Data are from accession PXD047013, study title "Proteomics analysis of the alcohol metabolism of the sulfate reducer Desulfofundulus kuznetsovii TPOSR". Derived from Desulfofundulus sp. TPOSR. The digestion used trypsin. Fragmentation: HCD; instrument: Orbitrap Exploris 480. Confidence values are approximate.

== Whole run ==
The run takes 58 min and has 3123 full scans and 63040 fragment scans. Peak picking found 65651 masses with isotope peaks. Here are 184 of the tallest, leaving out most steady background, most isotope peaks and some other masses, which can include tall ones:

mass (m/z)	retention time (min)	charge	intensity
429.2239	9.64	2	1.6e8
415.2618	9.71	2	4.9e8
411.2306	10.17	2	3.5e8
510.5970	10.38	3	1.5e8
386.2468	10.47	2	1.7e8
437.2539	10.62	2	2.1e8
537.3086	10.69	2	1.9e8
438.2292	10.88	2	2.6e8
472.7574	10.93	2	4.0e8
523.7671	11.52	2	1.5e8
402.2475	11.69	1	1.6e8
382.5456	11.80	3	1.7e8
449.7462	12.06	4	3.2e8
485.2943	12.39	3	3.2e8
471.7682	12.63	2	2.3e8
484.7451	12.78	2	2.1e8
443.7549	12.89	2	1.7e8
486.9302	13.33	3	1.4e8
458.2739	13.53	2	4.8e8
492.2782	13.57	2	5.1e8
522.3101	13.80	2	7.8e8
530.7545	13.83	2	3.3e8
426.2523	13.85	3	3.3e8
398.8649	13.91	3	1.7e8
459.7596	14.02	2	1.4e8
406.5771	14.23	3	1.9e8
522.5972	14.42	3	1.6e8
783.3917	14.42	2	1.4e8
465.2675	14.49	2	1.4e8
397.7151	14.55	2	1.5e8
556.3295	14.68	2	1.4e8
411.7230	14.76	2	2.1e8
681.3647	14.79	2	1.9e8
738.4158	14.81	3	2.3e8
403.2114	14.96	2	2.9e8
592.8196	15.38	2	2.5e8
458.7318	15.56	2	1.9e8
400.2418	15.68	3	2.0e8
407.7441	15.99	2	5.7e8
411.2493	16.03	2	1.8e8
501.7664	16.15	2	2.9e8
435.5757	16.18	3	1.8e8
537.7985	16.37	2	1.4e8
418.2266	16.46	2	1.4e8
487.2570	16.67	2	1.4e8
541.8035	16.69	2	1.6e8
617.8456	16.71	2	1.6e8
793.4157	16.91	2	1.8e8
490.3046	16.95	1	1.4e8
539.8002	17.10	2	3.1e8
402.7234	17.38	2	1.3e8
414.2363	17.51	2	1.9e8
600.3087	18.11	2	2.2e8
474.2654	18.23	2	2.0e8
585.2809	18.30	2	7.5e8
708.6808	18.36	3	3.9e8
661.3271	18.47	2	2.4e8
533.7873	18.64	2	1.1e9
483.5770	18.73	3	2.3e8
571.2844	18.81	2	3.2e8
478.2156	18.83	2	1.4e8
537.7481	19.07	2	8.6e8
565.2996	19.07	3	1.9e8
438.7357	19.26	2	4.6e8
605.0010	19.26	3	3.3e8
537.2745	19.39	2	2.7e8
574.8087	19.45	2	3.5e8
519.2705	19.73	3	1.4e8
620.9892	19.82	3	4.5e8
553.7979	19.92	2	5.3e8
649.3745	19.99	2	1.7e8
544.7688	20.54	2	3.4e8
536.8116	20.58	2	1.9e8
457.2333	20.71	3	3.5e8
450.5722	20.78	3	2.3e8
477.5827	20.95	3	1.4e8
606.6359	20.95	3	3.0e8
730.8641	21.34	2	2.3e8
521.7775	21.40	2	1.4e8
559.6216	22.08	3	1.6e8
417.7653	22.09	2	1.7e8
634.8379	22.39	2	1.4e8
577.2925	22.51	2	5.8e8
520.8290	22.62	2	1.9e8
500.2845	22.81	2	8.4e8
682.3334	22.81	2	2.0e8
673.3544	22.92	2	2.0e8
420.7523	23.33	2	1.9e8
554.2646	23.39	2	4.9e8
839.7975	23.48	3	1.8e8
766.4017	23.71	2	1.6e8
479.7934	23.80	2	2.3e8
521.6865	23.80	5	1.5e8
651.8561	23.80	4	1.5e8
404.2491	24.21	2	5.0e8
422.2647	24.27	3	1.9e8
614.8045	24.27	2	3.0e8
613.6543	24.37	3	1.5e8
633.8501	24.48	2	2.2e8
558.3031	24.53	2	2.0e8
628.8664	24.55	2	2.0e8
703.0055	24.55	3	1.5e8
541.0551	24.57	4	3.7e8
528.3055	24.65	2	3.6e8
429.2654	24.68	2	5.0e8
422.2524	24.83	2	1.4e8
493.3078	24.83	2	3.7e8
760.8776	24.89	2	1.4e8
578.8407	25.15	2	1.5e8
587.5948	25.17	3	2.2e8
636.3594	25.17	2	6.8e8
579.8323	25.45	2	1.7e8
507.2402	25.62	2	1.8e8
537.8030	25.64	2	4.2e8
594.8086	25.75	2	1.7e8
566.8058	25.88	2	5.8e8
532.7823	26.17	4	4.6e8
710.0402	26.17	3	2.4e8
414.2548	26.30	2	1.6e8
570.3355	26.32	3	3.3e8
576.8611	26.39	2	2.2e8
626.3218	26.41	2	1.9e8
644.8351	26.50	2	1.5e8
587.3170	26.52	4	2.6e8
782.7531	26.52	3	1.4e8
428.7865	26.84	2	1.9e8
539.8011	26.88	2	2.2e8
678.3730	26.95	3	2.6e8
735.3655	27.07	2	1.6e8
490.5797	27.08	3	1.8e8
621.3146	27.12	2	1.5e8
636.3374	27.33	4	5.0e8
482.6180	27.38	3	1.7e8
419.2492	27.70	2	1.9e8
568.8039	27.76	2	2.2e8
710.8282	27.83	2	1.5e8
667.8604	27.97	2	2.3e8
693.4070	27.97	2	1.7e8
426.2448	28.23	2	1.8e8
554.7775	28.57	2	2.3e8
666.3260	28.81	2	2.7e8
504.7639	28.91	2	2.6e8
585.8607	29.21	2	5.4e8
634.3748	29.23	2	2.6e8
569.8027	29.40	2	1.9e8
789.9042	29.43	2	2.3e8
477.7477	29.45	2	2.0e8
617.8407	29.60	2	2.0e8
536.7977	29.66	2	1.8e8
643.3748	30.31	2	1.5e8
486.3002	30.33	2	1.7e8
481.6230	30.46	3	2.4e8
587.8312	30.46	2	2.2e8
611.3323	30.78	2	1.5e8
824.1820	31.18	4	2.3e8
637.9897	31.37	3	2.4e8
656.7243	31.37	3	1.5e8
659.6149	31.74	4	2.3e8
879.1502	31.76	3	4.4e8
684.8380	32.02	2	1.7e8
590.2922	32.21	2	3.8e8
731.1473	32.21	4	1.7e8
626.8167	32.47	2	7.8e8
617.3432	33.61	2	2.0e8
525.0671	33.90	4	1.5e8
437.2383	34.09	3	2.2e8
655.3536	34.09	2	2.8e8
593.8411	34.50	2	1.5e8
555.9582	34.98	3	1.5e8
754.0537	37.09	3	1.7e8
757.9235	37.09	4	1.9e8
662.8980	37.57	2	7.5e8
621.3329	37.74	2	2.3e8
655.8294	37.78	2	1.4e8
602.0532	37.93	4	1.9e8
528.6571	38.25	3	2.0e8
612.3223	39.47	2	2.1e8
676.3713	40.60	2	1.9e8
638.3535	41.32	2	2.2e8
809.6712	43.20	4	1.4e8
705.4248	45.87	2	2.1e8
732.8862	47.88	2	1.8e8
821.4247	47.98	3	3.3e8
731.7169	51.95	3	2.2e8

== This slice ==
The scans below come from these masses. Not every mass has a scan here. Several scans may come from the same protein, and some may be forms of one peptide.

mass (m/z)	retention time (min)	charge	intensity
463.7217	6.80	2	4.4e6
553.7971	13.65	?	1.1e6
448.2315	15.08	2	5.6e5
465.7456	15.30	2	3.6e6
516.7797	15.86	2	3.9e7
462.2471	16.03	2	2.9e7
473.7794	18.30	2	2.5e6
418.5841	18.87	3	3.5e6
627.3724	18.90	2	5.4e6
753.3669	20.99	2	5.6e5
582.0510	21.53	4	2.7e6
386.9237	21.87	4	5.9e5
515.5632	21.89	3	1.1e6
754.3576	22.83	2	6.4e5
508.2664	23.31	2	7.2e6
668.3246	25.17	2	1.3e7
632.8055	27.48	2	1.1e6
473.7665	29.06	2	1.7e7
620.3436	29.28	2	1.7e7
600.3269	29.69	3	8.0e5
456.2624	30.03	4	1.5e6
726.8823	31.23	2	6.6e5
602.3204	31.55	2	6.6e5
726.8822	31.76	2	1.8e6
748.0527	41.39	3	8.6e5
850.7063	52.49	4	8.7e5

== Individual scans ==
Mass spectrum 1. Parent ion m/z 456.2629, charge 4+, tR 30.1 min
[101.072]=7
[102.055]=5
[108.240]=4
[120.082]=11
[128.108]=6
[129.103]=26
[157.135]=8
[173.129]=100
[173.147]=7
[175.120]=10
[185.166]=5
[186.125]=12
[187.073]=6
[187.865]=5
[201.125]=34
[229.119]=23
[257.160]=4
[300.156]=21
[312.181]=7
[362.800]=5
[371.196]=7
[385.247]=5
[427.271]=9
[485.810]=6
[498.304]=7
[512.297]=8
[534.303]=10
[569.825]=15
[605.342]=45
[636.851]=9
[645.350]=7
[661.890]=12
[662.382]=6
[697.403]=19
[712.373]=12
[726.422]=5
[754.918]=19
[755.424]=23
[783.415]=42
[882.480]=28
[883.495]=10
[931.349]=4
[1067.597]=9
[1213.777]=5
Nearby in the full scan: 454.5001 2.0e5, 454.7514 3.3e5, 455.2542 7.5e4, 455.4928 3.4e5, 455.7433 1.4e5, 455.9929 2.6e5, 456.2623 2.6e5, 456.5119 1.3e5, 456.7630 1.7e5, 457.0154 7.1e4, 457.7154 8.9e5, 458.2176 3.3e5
Leading candidate: TVIDAIAAGKVAAESIHR - very high, 99%
Ion assignments:
175.120  y(1)
312.181  y(2)
512.297  y(4)
712.373  y(6)
783.415  y(7)
882.480  y(8)
1067.597  y(10)
534.303  y(10)++
569.825  y(11)++
605.342  y(12)++
661.890  y(13)++
697.403  y(14)++
754.918  y(15)++
201.125  b(2)
755.424  b(8)
173.129  a(2)
186.125  GK internal
187.073  DA internal
229.119  ID internal
300.156  IDA internal
371.196  DAIA internal
102.055  immonium E

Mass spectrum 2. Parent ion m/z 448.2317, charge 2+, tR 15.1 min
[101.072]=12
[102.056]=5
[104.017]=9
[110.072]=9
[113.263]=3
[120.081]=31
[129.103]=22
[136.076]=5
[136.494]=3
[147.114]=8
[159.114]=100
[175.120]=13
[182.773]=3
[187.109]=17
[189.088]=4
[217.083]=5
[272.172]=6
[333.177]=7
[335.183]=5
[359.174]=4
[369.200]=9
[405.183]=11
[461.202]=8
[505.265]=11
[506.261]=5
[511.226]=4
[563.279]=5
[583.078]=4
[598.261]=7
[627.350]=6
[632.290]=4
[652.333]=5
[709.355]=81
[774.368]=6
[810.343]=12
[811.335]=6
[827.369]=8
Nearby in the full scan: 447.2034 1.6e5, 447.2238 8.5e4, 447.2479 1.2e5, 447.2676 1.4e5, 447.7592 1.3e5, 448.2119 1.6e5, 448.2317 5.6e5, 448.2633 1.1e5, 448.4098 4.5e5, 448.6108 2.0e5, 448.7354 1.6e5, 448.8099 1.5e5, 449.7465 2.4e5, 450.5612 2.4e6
Leading candidate: SVGFTAGEK - very high, 99%
Ion assignments:
147.114  y(1)
333.177  y(3)
505.265  y(5)
652.333  y(6)
709.355  y(7)
187.109  b(2)
563.279  b(6)
129.103  y(1)-H2O
159.114  a(2)
102.056  immonium E
120.081  immonium F

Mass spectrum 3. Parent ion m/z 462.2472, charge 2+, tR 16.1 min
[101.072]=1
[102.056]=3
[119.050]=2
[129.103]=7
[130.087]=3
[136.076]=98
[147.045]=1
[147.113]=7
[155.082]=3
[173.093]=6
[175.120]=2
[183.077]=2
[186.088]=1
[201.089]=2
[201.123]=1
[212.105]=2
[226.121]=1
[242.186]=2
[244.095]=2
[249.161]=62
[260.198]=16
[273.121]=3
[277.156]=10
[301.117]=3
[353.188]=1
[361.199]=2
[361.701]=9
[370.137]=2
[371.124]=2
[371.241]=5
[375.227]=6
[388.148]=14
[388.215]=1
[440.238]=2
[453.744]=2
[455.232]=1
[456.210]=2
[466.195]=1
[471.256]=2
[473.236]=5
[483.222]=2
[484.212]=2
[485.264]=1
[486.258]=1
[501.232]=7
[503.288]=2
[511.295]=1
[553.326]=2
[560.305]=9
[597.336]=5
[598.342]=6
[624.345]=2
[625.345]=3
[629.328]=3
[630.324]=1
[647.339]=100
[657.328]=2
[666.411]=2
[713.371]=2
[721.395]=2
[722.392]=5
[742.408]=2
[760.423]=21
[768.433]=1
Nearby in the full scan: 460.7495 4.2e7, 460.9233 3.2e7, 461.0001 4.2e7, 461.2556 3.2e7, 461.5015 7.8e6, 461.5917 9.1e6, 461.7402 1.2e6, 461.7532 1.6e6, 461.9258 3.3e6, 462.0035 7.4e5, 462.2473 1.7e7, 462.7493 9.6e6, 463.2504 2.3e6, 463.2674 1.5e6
Leading candidate: YLSGQDLK - very high, 99%
Ion assignments:
147.113  y(1)
260.198  y(2)
375.227  y(3)
503.288  y(4)
560.305  y(5)
647.339  y(6)
760.423  y(7)
277.156  b(2)
129.103  y(1)-H2O
130.087  y(1)-NH3
242.186  y(2)-H2O
486.258  y(4)-NH3
629.328  y(6)-H2O
742.408  y(7)-H2O
249.161  a(2)
186.088  GQ internal
201.123  LS internal
244.095  QD internal
273.121  SGQ internal
301.117  GQD internal
388.148  SGQD internal
101.072  immonium Q
136.076  immonium Y

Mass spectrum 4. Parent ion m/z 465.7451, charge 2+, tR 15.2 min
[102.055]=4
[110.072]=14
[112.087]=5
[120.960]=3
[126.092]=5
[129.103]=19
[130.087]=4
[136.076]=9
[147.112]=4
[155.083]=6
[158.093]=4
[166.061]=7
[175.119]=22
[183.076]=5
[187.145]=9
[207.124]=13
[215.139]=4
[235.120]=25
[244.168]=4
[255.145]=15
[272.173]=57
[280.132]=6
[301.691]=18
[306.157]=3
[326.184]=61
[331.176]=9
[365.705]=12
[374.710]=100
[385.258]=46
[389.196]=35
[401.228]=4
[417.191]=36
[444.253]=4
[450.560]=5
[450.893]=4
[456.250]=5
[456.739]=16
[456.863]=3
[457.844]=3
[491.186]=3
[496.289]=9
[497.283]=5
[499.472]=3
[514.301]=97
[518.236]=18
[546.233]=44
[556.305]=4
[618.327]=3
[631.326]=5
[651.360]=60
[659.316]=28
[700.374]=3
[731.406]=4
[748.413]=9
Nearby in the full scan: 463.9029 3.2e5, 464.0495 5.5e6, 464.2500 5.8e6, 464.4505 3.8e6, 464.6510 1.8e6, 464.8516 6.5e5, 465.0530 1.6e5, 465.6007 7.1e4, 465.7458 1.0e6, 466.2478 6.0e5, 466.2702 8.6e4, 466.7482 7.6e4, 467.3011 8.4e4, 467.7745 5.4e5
Leading candidate: (-17.03)-QAPHEIPR - very high, 99%
Ion assignments:
175.119  y(1)
272.173  y(2)
385.258  y(3)
514.301  y(4)
651.360  y(5)
326.184  y(5)++
748.413  y(6)
374.710  y(6)++
183.076  b(2)
280.132  b(3)
417.191  b(4)
546.233  b(5)
659.316  b(6)
158.093  y(1)-NH3
255.145  y(2)-NH3
496.289  y(4)-H2O
365.705  y(6)-H2O++
401.228  y(7)-H2O++
155.083  a(2)
389.196  a(4)
518.236  a(5)
631.326  a(6)
456.739  parent-H2O++
207.124  PH-CO internal
235.120  PH internal
306.157  APH internal
102.055  immonium E
110.072  immonium H
112.087  immonium R-NH3

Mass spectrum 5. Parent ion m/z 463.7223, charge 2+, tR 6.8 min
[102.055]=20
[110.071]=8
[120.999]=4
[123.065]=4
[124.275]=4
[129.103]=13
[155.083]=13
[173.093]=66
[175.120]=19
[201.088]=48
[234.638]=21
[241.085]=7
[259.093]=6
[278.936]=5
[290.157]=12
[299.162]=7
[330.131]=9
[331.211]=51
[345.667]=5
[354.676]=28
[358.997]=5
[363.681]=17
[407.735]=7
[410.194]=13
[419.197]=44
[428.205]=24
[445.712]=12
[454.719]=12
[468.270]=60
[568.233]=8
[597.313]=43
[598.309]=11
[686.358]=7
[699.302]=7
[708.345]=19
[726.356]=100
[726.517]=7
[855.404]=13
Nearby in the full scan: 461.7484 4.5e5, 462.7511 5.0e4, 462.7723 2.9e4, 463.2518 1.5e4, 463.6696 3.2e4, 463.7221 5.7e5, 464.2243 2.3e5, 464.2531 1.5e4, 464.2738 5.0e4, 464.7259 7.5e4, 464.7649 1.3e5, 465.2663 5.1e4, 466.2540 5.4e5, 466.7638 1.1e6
Leading candidate: AEEEHGVR - very high, 99%
Ion assignments:
175.120  y(1)
331.211  y(3)
468.270  y(4)
234.638  y(4)++
597.313  y(5)
299.162  y(5)++
726.356  y(6)
363.681  y(6)++
855.404  y(7)
428.205  y(7)++
201.088  b(2)
330.131  b(3)
290.157  y(5)-H2O++
708.345  y(6)-H2O
354.676  y(6)-H2O++
419.197  y(7)-H2O++
173.093  a(2)
454.719  parent-H2O++
241.085  EE-H2O internal
259.093  EE internal
102.055  immonium E
110.071  immonium H

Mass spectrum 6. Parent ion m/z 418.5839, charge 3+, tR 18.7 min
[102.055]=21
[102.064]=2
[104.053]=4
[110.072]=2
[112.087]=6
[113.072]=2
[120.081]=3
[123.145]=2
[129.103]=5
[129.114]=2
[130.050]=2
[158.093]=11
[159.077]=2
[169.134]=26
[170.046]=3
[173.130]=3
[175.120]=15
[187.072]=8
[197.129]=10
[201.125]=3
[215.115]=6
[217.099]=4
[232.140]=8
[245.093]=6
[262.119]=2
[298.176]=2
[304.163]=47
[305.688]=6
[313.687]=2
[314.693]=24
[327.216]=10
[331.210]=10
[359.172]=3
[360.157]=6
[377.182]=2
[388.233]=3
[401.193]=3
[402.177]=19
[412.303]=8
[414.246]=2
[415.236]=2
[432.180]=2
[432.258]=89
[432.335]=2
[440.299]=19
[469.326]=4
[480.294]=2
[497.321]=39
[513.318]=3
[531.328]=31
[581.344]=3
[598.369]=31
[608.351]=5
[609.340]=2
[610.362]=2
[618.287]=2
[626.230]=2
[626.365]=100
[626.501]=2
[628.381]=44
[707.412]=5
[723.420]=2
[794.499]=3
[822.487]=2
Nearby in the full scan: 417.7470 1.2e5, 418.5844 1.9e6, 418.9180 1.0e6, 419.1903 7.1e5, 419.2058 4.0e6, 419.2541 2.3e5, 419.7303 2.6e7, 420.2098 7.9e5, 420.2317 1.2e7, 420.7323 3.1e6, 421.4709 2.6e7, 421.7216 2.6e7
Leading candidate: RVALGEPVTVGR - very high, 99%
Ion assignments:
175.120  y(1)
232.140  y(2)
331.210  y(3)
432.258  y(4)
531.328  y(5)
628.381  y(6)
314.693  y(6)++
327.216  b(3)
440.299  b(4)
497.321  b(5)
626.365  b(6)
313.687  b(6)++
723.420  b(7)
822.487  b(8)
158.093  y(1)-NH3
215.115  y(2)-NH3
414.246  y(4)-H2O
415.236  y(4)-NH3
513.318  y(5)-H2O
305.688  y(6)-H2O++
480.294  b(5)-NH3
608.351  b(6)-H2O
609.340  b(6)-NH3
129.114  a(1)
412.303  a(4)
469.326  a(5)
598.369  a(6)
159.077  GE-CO internal
169.134  PV-CO internal
173.130  VT-CO internal
187.072  GE internal
197.129  PV internal
201.125  VT internal
298.176  PVT internal
102.055  immonium E
112.087  immonium R-NH3

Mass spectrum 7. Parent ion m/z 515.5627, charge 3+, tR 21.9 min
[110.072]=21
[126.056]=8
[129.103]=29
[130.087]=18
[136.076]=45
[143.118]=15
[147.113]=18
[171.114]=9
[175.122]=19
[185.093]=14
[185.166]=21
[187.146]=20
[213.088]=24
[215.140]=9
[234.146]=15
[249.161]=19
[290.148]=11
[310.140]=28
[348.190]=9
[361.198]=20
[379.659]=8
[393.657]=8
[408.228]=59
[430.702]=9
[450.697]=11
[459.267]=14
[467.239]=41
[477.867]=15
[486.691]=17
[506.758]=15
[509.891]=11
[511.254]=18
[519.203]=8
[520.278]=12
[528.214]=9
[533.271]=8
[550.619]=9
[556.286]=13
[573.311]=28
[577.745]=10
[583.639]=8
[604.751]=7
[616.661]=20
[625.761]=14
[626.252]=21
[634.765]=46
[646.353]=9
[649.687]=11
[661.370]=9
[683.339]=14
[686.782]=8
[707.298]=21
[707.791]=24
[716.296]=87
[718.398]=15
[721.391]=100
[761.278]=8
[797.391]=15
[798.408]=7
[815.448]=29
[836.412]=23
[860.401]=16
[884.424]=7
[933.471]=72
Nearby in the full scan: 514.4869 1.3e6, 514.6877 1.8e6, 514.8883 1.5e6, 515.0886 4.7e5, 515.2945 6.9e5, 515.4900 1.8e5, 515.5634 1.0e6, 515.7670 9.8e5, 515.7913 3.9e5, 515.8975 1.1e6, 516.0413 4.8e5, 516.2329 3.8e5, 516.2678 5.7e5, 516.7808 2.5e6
Leading candidate: IYNVEEADNGNLR and a calcium ion in place of two protons (+37.947 Da), position not fixed by the fragments - high, 90%
Ion assignments:
175.122  y(1)
459.267  y(4)
573.311  y(5)
528.214  y(9)++
577.745  y(10)++
634.765  y(11)++
716.296  y(12)++
477.867  y(12)+++
556.286  y(5)-NH3
519.203  y(9)-H2O++
625.761  y(11)-H2O++
626.252  y(11)-NH3++
707.298  y(12)-H2O++
707.791  y(12)-NH3++
249.161  a(2)
509.891  parent-NH3+++
136.076  immonium Y

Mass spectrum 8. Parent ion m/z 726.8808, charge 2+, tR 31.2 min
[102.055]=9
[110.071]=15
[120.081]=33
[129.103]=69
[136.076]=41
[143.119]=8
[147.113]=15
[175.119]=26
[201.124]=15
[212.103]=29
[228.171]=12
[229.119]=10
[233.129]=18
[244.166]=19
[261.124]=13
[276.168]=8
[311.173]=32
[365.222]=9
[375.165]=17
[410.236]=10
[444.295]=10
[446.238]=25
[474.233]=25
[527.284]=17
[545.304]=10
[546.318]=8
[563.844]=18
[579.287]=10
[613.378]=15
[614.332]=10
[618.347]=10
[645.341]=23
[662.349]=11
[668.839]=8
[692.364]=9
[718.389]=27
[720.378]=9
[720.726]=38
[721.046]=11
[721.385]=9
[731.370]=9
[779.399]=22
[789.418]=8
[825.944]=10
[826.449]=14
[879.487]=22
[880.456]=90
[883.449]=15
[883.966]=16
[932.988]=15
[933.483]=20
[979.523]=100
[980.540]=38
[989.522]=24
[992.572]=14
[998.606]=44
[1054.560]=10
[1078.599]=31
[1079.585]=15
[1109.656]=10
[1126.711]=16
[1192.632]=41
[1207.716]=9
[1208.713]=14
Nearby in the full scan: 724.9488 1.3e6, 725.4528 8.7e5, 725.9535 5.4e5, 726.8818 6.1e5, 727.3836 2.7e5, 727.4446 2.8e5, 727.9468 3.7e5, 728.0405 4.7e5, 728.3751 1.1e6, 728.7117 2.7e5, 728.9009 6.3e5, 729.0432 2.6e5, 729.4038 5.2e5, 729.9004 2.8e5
Leading candidate: YPNVVTSIQFER - very high, 99%
Ion assignments:
175.119  y(1)
579.287  y(4)
692.364  y(5)
779.399  y(6)
880.456  y(7)
979.523  y(8)
1078.599  y(9)
1192.632  y(10)
645.341  y(11)++
261.124  b(2)
375.165  b(3)
474.233  b(4)
233.129  a(2)
446.238  a(4)
311.173  PNV internal
102.055  immonium E
120.081  immonium F
136.076  immonium Y

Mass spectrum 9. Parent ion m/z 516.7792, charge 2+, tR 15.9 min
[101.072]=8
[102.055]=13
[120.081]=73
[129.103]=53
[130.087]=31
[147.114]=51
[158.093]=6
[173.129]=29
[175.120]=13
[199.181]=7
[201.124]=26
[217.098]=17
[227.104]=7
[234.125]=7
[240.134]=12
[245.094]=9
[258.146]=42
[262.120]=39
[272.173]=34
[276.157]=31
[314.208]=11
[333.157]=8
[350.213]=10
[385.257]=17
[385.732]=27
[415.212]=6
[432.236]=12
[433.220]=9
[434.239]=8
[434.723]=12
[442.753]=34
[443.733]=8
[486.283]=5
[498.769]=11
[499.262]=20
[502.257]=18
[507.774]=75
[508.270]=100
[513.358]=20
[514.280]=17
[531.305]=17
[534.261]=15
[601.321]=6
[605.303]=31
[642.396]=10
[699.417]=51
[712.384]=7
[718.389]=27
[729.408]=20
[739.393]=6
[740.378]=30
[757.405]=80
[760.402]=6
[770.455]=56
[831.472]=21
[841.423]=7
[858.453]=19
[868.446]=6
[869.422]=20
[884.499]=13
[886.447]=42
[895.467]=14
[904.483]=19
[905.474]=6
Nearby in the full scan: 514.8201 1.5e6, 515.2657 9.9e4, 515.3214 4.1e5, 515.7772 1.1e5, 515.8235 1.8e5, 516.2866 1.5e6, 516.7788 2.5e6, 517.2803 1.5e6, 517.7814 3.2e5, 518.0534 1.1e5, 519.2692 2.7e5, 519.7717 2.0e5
Leading candidate: QFRVPEEK - very high, 98%
Ion assignments:
147.114  y(1)
276.157  y(2)
502.257  y(4)
601.321  y(5)
904.483  y(7)
432.236  b(3)
531.305  b(4)
757.405  b(6)
886.447  b(7)
443.733  b(7)++
129.103  y(1)-H2O
130.087  y(1)-NH3
258.146  y(2)-H2O
415.212  b(3)-NH3
514.280  b(4)-NH3
739.393  b(6)-H2O
740.378  b(6)-NH3
868.446  b(7)-H2O
869.422  b(7)-NH3
434.723  b(7)-H2O++
101.072  a(1)
729.408  a(6)
858.453  a(7)
507.774  parent-H2O++
508.270  parent-NH3++
227.104  PE internal
102.055  immonium E
120.081  immonium F
Further peaks fit a co-eluting peptide: TVIIATGGSGR, 2+, precursor 516.30. Ions: y(1) 175.120, b(2) 201.124, b(3) 314.208, y(5) 433.220, y(7) 605.303, y(8) 718.389, y(9) 831.472

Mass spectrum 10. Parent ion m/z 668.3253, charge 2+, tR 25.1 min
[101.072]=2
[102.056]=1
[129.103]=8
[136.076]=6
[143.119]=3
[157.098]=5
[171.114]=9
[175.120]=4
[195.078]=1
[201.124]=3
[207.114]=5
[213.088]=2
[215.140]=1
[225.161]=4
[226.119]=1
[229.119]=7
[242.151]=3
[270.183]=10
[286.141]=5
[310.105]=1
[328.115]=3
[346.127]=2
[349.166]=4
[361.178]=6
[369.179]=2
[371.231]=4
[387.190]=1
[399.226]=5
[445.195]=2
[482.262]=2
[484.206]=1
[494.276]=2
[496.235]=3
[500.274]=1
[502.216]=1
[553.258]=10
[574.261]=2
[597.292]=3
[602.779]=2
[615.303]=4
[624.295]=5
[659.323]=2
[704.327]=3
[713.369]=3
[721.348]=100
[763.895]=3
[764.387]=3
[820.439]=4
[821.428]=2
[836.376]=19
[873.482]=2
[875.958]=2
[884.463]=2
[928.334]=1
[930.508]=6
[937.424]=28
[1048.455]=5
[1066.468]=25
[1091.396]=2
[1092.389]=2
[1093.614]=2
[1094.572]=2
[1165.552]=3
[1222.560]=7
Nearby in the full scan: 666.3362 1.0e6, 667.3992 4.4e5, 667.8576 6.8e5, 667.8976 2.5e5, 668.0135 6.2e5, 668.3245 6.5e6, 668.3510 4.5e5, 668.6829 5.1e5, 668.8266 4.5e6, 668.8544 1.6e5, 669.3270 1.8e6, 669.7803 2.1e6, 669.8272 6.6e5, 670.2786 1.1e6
Leading candidate: LGVETDPAGFC(+71.04)R - very high, 99%
Ion assignments:
175.120  y(1)
349.166  y(2)
496.235  y(3)
553.258  y(4)
624.295  y(5)
721.348  y(6)
361.178  y(6)++
836.376  y(7)
937.424  y(8)
1066.468  y(9)
1222.560  y(11)
171.114  b(2)
270.183  b(3)
399.226  b(4)
500.274  b(5)
615.303  b(6)
704.327  y(6)-NH3
1048.455  y(9)-H2O
574.261  y(10)-H2O++
602.779  y(11)-H2O++
482.262  b(5)-H2O
597.292  b(6)-H2O
143.119  a(2)
371.231  a(4)
659.323  parent-H2O++
129.103  GV-CO internal
157.098  GV internal
201.124  VE-CO internal
213.088  DP internal
226.119  PAG internal
229.119  VE internal
286.141  GVE internal
328.115  ETD-H2O internal
346.127  ETD internal
387.190  GVET internal
445.195  VETD internal
102.056  immonium E

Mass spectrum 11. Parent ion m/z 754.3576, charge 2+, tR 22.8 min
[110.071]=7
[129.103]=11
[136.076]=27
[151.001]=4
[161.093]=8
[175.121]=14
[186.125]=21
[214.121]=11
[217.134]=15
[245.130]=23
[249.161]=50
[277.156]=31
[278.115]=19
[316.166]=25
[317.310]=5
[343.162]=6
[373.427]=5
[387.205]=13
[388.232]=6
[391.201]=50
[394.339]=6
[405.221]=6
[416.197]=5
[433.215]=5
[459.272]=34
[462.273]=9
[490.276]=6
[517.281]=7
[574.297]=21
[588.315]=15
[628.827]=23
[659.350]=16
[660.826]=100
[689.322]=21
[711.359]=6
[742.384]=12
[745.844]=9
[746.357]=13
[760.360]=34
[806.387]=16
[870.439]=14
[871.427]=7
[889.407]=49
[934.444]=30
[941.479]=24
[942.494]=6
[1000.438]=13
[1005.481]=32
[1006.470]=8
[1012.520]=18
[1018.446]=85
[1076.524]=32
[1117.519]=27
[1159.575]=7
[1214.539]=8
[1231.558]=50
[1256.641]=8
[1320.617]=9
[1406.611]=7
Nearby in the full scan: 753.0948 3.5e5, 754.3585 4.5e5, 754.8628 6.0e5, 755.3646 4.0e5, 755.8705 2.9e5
Leading candidate: IYNVEEADN(+0.98)GNLR - very high, 98%
Ion assignments:
175.121  y(1)
459.272  y(4)
574.297  y(5)
689.322  y(6)
760.360  y(7)
889.407  y(8)
1018.446  y(9)
1117.519  y(10)
1231.558  y(11)
277.156  b(2)
391.201  b(3)
490.276  b(4)
1000.438  y(9)-H2O
1214.539  y(11)-NH3
249.161  a(2)
462.273  a(4)
745.844  parent-NH3++
186.125  NV-CO internal
214.121  NV internal
278.115  YN internal
343.162  NVE internal
136.076  immonium Y

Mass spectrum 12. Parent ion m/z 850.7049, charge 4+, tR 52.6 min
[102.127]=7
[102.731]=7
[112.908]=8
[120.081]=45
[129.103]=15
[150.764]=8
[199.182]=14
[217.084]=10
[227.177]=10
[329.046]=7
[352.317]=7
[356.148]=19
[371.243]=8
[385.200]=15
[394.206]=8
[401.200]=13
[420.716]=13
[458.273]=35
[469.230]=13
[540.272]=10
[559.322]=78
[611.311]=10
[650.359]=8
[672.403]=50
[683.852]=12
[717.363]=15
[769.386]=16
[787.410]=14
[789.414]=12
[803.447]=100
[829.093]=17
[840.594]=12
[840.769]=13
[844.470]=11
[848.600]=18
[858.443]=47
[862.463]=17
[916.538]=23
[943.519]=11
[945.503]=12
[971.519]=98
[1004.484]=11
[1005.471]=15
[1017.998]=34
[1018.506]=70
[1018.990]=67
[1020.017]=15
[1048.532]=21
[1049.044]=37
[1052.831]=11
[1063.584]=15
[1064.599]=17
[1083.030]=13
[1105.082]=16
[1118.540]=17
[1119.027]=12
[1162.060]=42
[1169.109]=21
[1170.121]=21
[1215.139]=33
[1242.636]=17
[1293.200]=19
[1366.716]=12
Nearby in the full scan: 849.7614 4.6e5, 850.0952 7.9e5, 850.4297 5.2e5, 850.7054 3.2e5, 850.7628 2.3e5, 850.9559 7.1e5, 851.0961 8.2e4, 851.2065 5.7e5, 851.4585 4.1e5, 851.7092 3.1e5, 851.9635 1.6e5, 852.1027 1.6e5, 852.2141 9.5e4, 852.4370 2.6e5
Leading candidate: RSEAEITALPEEIAAAKEEGIQFIMLTSPVR - high, 90%
Ion assignments:
371.243  y(3)
458.273  y(4)
559.322  y(5)
672.403  y(6)
803.447  y(7)
916.538  y(8)
1063.584  y(9)
945.503  y(17)++
1215.139  y(22)++
394.206  b(7)++
858.443  b(8)
971.519  b(9)
1020.017  b(19)++
1048.532  b(20)++
1105.082  b(21)++
1169.109  b(22)++
1242.636  b(23)++
769.386  b(7)-H2O
385.200  b(7)-H2O++
420.716  b(8)-H2O++
943.519  a(9)
217.084  SE internal
356.148  PEE internal
469.230  LPEE internal
540.272  PEEIA internal
120.081  immonium F

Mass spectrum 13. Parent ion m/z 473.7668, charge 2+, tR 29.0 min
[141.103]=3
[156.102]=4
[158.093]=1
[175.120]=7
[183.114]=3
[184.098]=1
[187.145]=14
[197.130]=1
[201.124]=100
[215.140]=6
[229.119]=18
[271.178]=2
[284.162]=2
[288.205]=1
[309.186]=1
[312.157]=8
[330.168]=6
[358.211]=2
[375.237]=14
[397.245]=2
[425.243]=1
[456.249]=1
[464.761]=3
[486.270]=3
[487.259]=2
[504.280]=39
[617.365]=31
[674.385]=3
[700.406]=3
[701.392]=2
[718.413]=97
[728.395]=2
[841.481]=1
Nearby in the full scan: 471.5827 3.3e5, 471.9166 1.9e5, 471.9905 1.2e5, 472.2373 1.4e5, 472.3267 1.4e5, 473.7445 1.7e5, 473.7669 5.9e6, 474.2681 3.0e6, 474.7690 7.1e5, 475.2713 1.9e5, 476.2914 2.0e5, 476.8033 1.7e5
Leading candidate: DITLESLR - very high, 99%
Ion assignments:
175.120  y(1)
288.205  y(2)
375.237  y(3)
504.280  y(4)
617.365  y(5)
309.186  y(5)++
718.413  y(6)
229.119  b(2)
330.168  b(3)
158.093  y(1)-NH3
271.178  y(2)-NH3
358.211  y(3)-NH3
486.270  y(4)-H2O
487.259  y(4)-NH3
700.406  y(6)-H2O
701.392  y(6)-NH3
312.157  b(3)-H2O
425.243  b(4)-H2O
201.124  a(2)
464.761  parent-H2O++
187.145  IT-CO internal
197.130  IT-H2O internal
215.140  IT internal

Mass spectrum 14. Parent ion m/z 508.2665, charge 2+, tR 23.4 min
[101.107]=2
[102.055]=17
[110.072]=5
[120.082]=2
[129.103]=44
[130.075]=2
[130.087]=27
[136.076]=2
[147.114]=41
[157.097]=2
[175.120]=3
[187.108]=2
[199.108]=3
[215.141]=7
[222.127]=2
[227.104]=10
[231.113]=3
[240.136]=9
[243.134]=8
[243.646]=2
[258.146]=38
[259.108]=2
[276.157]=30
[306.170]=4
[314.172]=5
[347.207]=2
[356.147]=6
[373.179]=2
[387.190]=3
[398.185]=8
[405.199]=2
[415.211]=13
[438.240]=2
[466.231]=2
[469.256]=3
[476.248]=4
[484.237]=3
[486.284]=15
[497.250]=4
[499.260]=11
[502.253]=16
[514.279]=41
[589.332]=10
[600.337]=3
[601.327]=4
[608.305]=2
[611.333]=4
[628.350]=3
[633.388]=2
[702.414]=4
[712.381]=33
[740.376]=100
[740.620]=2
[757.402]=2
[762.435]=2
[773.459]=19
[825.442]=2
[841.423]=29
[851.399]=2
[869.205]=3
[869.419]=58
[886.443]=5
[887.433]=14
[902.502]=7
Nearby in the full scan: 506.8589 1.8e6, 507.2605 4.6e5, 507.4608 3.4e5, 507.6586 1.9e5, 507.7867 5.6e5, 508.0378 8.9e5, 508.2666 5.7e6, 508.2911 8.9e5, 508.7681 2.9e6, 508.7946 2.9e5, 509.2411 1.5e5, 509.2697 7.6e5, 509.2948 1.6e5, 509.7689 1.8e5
Relative to scan 9, this peptide measures about 17.03 Da lighter. Shared peaks include that scan's y(1), y(2), y(4) and y(5). Shifted by that mass: scan 9's b(3) to 415.211, b(4) to 514.279, b(6) to 740.376, b(7) to 869.419.
Leading candidate: (-17.03)-QFRVPEEK - very high, 99%
Ion assignments:
147.114  y(1)
276.157  y(2)
405.199  y(3)
502.253  y(4)
601.327  y(5)
259.108  b(2)
415.211  b(3)
514.279  b(4)
611.333  b(5)
306.170  b(5)++
740.376  b(6)
869.419  b(7)
129.103  y(1)-H2O
130.087  y(1)-NH3
258.146  y(2)-H2O
387.190  y(3)-H2O
398.185  b(3)-NH3
497.250  b(4)-NH3
231.113  a(2)
486.284  a(4)
712.381  a(6)
841.423  a(7)
499.260  parent-H2O++
199.108  PE-CO internal
227.104  PE internal
356.147  PEE internal
101.107  immonium K
102.055  immonium E
120.082  immonium F

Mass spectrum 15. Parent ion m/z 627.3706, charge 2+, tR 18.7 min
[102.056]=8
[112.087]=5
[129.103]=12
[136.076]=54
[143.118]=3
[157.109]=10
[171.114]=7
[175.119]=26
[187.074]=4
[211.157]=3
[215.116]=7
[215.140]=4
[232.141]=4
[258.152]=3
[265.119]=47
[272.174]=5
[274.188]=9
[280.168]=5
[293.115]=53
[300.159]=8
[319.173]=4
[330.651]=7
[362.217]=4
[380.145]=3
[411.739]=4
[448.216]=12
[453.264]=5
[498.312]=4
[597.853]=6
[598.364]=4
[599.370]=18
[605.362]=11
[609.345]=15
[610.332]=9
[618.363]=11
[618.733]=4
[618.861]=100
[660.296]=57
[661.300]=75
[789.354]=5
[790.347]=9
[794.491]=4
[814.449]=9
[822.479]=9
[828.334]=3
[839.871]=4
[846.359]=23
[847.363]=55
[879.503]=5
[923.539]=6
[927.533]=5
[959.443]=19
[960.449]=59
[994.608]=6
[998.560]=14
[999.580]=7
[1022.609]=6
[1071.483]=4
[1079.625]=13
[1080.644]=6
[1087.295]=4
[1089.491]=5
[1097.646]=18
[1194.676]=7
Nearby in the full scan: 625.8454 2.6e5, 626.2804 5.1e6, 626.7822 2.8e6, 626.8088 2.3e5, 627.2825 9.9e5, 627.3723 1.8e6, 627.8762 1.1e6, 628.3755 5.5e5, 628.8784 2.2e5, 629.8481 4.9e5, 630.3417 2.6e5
Same neutral mass as scan 6, at another charge and at about the same time. Recurring here: that scan's b(8), y(1) and y(2).
Leading candidate: RVALGEPVTVGR - very high, 99%
Ion assignments:
175.119  y(1)
232.141  y(2)
814.449  y(8)
927.533  y(9)
998.560  y(10)
1097.646  y(11)
362.217  b(7)++
822.479  b(8)
411.739  b(8)++
923.539  b(9)
1022.609  b(10)
1079.625  b(11)
157.109  y(1)-H2O
215.116  y(2)-NH3
609.345  b(6)-NH3
453.264  b(9)-H2O++
794.491  a(8)
994.608  a(10)
618.363  parent-H2O++
618.861  parent-NH3++
300.159  LGE internal
102.056  immonium E
112.087  immonium R-NH3

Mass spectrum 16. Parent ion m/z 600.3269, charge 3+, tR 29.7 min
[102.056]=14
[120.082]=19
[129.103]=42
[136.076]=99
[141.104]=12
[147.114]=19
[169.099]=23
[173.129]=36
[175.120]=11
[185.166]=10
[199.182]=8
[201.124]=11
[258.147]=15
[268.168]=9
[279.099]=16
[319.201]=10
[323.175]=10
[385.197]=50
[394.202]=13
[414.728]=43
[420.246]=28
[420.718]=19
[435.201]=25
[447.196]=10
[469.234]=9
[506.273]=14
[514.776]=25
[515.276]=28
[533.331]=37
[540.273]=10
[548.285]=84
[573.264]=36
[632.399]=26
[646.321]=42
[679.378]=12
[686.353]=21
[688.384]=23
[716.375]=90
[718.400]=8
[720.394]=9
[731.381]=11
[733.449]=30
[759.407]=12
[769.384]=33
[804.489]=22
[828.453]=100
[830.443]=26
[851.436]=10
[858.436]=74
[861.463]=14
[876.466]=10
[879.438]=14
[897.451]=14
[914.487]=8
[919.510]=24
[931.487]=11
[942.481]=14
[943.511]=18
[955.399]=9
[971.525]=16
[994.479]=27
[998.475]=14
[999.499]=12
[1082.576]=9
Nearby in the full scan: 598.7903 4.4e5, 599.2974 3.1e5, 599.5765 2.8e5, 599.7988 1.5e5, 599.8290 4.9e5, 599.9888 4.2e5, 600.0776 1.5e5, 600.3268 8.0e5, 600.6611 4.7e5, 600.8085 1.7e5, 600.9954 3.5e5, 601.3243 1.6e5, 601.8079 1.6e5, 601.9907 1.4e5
Against scan 12, the neutral mass is about 1600.83 Da lighter. Recurring here: scan 12's b(7)++, b(8) and b(9). Moved by the same mass, divided by the ion's charge: that scan's y(22)++ to 414.728 (y(8)++ here).
Leading candidate: RSEAEITALPEEIAAAK - high, 90%
Ion assignments:
147.114  y(1)
828.453  y(8)
414.728  y(8)++
573.264  b(5)
686.353  b(6)
394.202  b(7)++
858.436  b(8)
971.525  b(9)
129.103  y(1)-H2O
201.124  y(2)-NH3
769.384  b(7)-H2O
385.197  b(7)-H2O++
420.718  b(8)-H2O++
830.443  a(8)
469.234  LPEE internal
540.273  PEEIA internal
102.056  immonium E
Further peaks fit a co-eluting peptide: RYDLPAYDATVLTATK, 3+, precursor 599.99. Ions: y(3) 319.201, y(4) 420.246, b(3) 435.201, y(5) 533.331, b(4) 548.285, y(6) 632.399, b(6) 716.375, y(7) 733.449, y(8) 804.489, b(7) 879.438, y(9) 919.510, y(10) 1082.576

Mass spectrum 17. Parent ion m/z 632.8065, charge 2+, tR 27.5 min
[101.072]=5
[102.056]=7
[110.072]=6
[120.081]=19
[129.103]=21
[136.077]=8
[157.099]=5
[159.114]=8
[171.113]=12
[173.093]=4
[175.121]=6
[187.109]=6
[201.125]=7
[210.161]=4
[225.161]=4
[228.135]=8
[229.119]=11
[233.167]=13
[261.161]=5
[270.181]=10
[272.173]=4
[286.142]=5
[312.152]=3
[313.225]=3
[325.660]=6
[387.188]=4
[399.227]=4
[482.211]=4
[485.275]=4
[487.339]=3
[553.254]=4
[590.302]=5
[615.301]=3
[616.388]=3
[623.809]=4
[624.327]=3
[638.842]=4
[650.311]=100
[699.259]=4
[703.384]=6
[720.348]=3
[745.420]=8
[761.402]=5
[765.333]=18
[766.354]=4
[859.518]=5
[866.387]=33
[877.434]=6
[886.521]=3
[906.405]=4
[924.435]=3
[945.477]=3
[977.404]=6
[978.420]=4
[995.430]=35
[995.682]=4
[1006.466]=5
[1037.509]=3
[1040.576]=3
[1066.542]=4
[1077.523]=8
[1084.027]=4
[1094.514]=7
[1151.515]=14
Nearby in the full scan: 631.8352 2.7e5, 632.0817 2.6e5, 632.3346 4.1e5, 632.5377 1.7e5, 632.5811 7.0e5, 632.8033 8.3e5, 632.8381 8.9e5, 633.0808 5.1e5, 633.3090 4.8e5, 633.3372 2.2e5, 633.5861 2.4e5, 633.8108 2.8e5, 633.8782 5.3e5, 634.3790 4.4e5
Against scan 10, the neutral mass is about 71.04 Da lighter. Recurring here: that scan's b(2), b(3), b(4), b(6) and y(1). Moved by the same mass, divided by the ion's charge: scan 10's y(4) to 482.211, y(5) to 553.254, y(6) to 650.311, y(6)++ to 325.660, y(7) to 765.333.
Leading candidate: LGVETDPAGFCR - very high, 99%
Ion assignments:
175.121  y(1)
482.211  y(4)
553.254  y(5)
650.311  y(6)
325.660  y(6)++
765.333  y(7)
866.387  y(8)
995.430  y(9)
1094.514  y(10)
1151.515  y(11)
171.113  b(2)
270.181  b(3)
399.227  b(4)
615.301  b(6)
977.404  y(9)-H2O
623.809  parent-H2O++
129.103  GV-CO internal
157.099  GV internal
201.125  VE-CO internal
229.119  VE internal
286.142  GVE internal
387.188  GVET internal
102.056  immonium E
120.081  immonium F

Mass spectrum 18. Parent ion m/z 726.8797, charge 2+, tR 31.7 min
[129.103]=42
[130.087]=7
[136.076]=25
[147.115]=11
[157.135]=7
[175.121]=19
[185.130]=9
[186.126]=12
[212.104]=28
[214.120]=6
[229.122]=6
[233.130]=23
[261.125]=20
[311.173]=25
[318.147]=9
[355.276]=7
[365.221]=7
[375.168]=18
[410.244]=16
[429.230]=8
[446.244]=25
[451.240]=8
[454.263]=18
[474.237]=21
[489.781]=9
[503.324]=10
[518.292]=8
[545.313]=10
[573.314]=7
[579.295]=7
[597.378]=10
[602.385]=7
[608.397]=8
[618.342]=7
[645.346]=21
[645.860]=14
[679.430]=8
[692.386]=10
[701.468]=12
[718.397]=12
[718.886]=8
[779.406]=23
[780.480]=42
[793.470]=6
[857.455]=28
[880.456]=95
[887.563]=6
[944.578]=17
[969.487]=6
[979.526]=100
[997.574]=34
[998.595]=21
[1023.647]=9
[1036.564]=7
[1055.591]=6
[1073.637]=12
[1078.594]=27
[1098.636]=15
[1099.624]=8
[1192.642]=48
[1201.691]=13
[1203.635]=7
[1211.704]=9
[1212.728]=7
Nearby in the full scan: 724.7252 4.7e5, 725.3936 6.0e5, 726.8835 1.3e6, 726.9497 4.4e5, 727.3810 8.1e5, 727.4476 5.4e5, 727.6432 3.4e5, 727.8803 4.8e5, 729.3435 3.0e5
Same precursor as scan 8 and at about the same time. Recurring here: scan 8's y(1), y(4), y(6), y(7), y(8), y(9), y(10) and y(11)++.
Leading candidate: YPNVVTSIQFER - very high, 99%
Ion assignments:
175.121  y(1)
451.240  y(3)
579.295  y(4)
692.386  y(5)
779.406  y(6)
880.456  y(7)
979.526  y(8)
1078.594  y(9)
1192.642  y(10)
645.346  y(11)++
261.125  b(2)
375.168  b(3)
474.237  b(4)
573.314  b(5)
857.455  b(8)-NH3
233.130  a(2)
446.244  a(4)
545.313  a(5)
186.126  NV-CO internal
212.104  PN internal
214.120  NV internal
311.173  PNV internal
410.244  PNVV internal
136.076  immonium Y

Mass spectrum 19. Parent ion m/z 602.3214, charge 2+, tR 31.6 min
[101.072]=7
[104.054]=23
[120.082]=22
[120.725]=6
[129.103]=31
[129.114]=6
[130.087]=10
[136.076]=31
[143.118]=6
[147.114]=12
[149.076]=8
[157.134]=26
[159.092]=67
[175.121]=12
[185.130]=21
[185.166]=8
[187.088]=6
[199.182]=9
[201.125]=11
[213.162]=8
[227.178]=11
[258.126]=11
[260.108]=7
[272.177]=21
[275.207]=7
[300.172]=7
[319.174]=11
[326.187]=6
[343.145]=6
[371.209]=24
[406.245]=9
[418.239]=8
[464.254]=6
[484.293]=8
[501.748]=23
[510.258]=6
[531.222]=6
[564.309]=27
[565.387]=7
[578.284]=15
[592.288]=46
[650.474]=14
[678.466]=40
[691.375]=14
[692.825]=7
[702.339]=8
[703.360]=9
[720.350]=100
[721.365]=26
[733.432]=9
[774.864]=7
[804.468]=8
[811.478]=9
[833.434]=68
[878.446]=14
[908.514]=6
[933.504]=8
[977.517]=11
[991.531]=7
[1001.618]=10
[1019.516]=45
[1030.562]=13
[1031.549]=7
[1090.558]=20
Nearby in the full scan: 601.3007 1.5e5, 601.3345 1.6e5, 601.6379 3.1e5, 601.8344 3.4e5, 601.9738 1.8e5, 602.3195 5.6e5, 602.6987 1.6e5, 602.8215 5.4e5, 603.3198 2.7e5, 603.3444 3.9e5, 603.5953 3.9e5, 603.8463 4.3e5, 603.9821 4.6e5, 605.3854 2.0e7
Leading candidate: IAWIQC(+71.04)VGSR - low, 50% or IAWLQC(+71.04)VGSR - low, 50%
Ion assignments under the best match:
175.121  y(1)
319.174  y(3)
418.239  y(4)
592.288  y(5)
720.350  y(6)
833.434  y(7)
1019.516  y(8)
510.258  y(8)++
1090.558  y(9)
185.130  b(2)
371.209  b(3)
484.293  b(4)
702.339  y(6)-H2O
501.748  y(8)-NH3++
157.134  a(2)
258.126  AW internal
272.177  WI-CO internal
300.172  WI internal
101.072  immonium Q
129.114  immonium R
159.092  immonium W
Further peaks fit a co-eluting peptide: VVRPIIPPELLNSTTR, 3+, precursor 602.36. Ions: b(5) 565.387, b(6) 678.466, y(6) 691.375, y(8) 933.504, b(9) 1001.618, y(9) 1030.562

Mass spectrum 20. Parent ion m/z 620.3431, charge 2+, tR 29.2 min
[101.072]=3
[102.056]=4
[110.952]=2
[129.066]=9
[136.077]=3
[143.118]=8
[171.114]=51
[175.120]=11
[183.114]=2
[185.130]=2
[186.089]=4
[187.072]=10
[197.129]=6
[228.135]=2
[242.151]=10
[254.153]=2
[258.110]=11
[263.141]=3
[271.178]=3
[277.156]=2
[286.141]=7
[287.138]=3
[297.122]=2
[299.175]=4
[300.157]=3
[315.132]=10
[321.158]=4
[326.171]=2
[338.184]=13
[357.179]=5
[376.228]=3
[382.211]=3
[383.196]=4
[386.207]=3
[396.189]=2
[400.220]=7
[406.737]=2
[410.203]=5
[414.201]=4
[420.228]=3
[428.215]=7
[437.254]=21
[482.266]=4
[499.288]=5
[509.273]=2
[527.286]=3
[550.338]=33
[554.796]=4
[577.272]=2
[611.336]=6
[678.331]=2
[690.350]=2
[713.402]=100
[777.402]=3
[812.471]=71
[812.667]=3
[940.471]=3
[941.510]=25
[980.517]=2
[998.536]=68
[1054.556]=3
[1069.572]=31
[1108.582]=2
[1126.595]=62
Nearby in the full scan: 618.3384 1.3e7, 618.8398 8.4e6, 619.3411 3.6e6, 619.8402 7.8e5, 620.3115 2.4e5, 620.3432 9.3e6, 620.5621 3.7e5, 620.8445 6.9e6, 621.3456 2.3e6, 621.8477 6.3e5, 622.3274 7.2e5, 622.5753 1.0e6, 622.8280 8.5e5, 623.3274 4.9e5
Leading candidate: LGAGEVYIVYR - very high, 99%
Ion assignments:
175.120  y(1)
338.184  y(2)
437.254  y(3)
550.338  y(4)
713.402  y(5)
812.471  y(6)
406.737  y(6)++
941.510  y(7)
998.536  y(8)
1069.572  y(9)
1126.595  y(10)
171.114  b(2)
242.151  b(3)
299.175  b(4)
428.215  b(5)
527.286  b(6)
690.350  b(7)
321.158  y(2)-NH3
420.228  y(3)-NH3
980.517  y(8)-H2O
1108.582  y(10)-H2O
554.796  y(10)-H2O++
410.203  b(5)-H2O
509.273  b(6)-H2O
143.118  a(2)
271.178  a(4)
400.220  a(5)
499.288  a(6)
611.336  parent-H2O++
101.072  GA-CO internal
129.066  GA internal
186.089  GAG internal
187.072  GE internal
258.110  AGE internal
263.141  VY internal
277.156  YI internal
286.141  GEV internal
315.132  GAGE internal
357.179  AGEV internal
376.228  VYI internal
102.056  immonium E
136.077  immonium Y

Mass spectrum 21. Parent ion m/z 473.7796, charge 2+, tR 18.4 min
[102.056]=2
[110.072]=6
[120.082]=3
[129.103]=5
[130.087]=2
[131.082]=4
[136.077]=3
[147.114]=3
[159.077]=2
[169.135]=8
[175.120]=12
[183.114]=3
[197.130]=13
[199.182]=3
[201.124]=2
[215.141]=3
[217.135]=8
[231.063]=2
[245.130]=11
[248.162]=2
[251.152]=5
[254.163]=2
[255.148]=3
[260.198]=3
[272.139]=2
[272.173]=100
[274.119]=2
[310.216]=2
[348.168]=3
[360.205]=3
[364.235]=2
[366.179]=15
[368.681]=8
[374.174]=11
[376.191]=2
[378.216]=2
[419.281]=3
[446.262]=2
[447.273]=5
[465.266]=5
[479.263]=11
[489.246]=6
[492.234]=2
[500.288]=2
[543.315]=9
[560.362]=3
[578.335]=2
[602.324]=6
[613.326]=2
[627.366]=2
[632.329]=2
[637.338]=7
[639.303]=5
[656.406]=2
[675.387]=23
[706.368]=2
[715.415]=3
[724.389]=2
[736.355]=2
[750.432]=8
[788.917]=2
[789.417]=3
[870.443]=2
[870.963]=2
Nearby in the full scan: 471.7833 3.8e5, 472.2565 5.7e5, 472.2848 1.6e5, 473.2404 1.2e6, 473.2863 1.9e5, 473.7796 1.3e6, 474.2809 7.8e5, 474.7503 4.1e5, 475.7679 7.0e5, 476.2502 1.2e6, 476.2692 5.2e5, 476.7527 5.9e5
Leading candidate: PVIHLDPR - very high, 99%
Ion assignments:
175.120  y(1)
272.173  y(2)
500.288  y(4)
637.338  y(5)
750.432  y(6)
197.130  b(2)
310.216  b(3)
447.273  b(4)
560.362  b(5)
675.387  b(6)
254.163  y(2)-H2O
255.148  y(2)-NH3
169.135  a(2)
419.281  a(4)
465.266  parent-NH3++
251.152  IH internal
364.235  IHL internal
366.179  HLD internal
479.263  IHLD internal
110.072  immonium H

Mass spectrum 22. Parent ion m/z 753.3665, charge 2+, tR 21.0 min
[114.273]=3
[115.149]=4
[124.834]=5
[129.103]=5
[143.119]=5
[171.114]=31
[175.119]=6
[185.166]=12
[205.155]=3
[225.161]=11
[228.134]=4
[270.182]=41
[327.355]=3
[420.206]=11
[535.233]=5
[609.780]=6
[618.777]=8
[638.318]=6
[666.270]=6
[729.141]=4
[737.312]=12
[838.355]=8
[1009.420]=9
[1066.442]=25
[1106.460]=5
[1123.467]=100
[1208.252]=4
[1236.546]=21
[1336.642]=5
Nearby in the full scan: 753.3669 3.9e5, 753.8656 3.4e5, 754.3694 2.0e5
Leading candidate: VAVIGGGNTAMDC(+71.04)AR - very high, 99%
Ion assignments:
175.119  y(1)
420.206  y(3)
535.233  y(4)
666.270  y(5)
737.312  y(6)
838.355  y(7)
1009.420  y(9)
1066.442  y(10)
1123.467  y(11)
1236.546  y(12)
618.777  y(12)++
171.114  b(2)
270.182  b(3)
143.119  a(2)
228.134  IGG internal

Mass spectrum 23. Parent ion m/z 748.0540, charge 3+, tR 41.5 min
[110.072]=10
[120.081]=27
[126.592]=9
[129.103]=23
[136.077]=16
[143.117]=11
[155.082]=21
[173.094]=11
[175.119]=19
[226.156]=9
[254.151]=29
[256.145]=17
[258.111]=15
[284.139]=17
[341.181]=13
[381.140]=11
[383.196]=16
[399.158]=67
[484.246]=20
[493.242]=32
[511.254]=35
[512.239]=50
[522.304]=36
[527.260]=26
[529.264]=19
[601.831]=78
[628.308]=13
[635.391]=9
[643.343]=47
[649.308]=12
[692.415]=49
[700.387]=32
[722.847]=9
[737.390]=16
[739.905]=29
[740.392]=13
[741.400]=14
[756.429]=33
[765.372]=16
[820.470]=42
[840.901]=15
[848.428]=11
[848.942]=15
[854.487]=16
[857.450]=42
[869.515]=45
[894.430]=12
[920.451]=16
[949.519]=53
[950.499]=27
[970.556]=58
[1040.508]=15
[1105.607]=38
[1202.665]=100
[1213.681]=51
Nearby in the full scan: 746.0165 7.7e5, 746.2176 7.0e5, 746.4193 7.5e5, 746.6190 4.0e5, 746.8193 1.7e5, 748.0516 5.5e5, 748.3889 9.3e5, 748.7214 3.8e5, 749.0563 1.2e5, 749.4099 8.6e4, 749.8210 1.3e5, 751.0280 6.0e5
Leading candidate: SSTPGVPGEDLPGVEQGISFLR - high, 90%
Ion assignments:
175.119  y(1)
522.304  y(4)
635.391  y(5)
692.415  y(6)
820.470  y(7)
949.519  y(8)
1105.607  y(10)
1202.665  y(11)
601.831  y(11)++
857.450  y(16)++
529.264  b(6)
1040.508  b(11)
848.428  y(16)-H2O++
848.942  y(16)-NH3++
258.111  b(3)-H2O
511.254  b(6)-H2O
155.082  PG internal
254.151  PGV internal
383.196  VPGE internal
512.239  PGEDL internal
120.081  immonium F

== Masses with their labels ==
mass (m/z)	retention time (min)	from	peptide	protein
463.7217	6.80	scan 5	AEEEHGVR	NADPH-dependent glutamate synthase beta chain (A0A1M6CWT1)
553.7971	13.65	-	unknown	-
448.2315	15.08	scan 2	SVGFTAGEK	NADPH-dependent glutamate synthase beta chain (A0A1M6CWT1)
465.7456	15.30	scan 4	(-17.03)-QAPHEIPR	NADPH-dependent glutamate synthase beta chain (A0A1M6CWT1)
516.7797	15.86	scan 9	QFRVPEEK	NADPH-dependent glutamate synthase beta chain (A0A1M6CWT1)
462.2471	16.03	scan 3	YLSGQDLK	NADPH-dependent glutamate synthase beta chain (A0A1M6CWT1)
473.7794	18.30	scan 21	PVIHLDPR	NADPH-dependent glutamate synthase beta chain (A0A1M6CWT1)
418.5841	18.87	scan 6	RVALGEPVTVGR	NADPH-dependent glutamate synthase beta chain (A0A1M6CWT1)
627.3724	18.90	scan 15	RVALGEPVTVGR	NADPH-dependent glutamate synthase beta chain (A0A1M6CWT1)
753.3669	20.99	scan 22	VAVIGGGNTAMDC(+71.04)AR	NADPH-dependent glutamate synthase beta chain (A0A1M6CWT1)
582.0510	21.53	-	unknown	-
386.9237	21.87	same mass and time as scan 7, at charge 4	IYNVEEADNGNLR with a calcium ion in place of two protons (+37.947 Da) (unlocalised)	NADPH-dependent glutamate synthase beta chain (A0A1M6CWT1)
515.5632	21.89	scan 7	IYNVEEADNGNLR with a calcium ion in place of two protons (+37.947 Da) (unlocalised)	NADPH-dependent glutamate synthase beta chain (A0A1M6CWT1)
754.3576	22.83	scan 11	IYNVEEADN(+0.98)GNLR	NADPH-dependent glutamate synthase beta chain (A0A1M6CWT1)
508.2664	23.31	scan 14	(-17.03)-QFRVPEEK	NADPH-dependent glutamate synthase beta chain (A0A1M6CWT1)
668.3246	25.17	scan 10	LGVETDPAGFC(+71.04)R	NADPH-dependent glutamate synthase beta chain (A0A1M6CWT1)
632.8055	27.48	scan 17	LGVETDPAGFCR	NADPH-dependent glutamate synthase beta chain (A0A1M6CWT1)
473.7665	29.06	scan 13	DITLESLR	NADPH-dependent glutamate synthase beta chain (A0A1M6CWT1)
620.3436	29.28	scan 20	LGAGEVYIVYR	NADPH-dependent glutamate synthase beta chain (A0A1M6CWT1)
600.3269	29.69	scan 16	RSEAEITALPEEIAAAK	NADPH-dependent glutamate synthase beta chain (A0A1M6CWT1)
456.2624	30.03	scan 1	TVIDAIAAGKVAAESIHR	NADPH-dependent glutamate synthase beta chain (A0A1M6CWT1)
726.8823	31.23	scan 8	YPNVVTSIQFER	NADPH-dependent glutamate synthase beta chain (A0A1M6CWT1)
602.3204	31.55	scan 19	IAWIQC(+71.04)VGSR (I or L uncertain)	NADPH-dependent glutamate synthase beta chain (A0A1M6CWT1)
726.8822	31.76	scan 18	YPNVVTSIQFER	NADPH-dependent glutamate synthase beta chain (A0A1M6CWT1)
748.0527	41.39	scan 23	SSTPGVPGEDLPGVEQGISFLR	NADPH-dependent glutamate synthase beta chain (A0A1M6CWT1)
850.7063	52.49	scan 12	RSEAEITALPEEIAAAKEEGIQFIMLTSPVR	NADPH-dependent glutamate synthase beta chain (A0A1M6CWT1)

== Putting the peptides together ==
- Scans 1, 2, 3, 4, 5, 6, 7, 8, 9, 10, 11, 12, 13, 14, 15, 16, 17, 18, 19, 20, 21, 22 and 23: 18 peptides of NADPH-dependent glutamate synthase beta chain (SAMN02745219_00786, A0A1M6CWT1, Desulfofundulus thermosubterraneus). These scans cover residues 327-334, 349-382, 384-398, 403-444, 537-562, 566-573, 579-586, 591-598, 682-693, 717-726, 781-788, 794-806, 827-835 and 843-854 of its 1176 residues.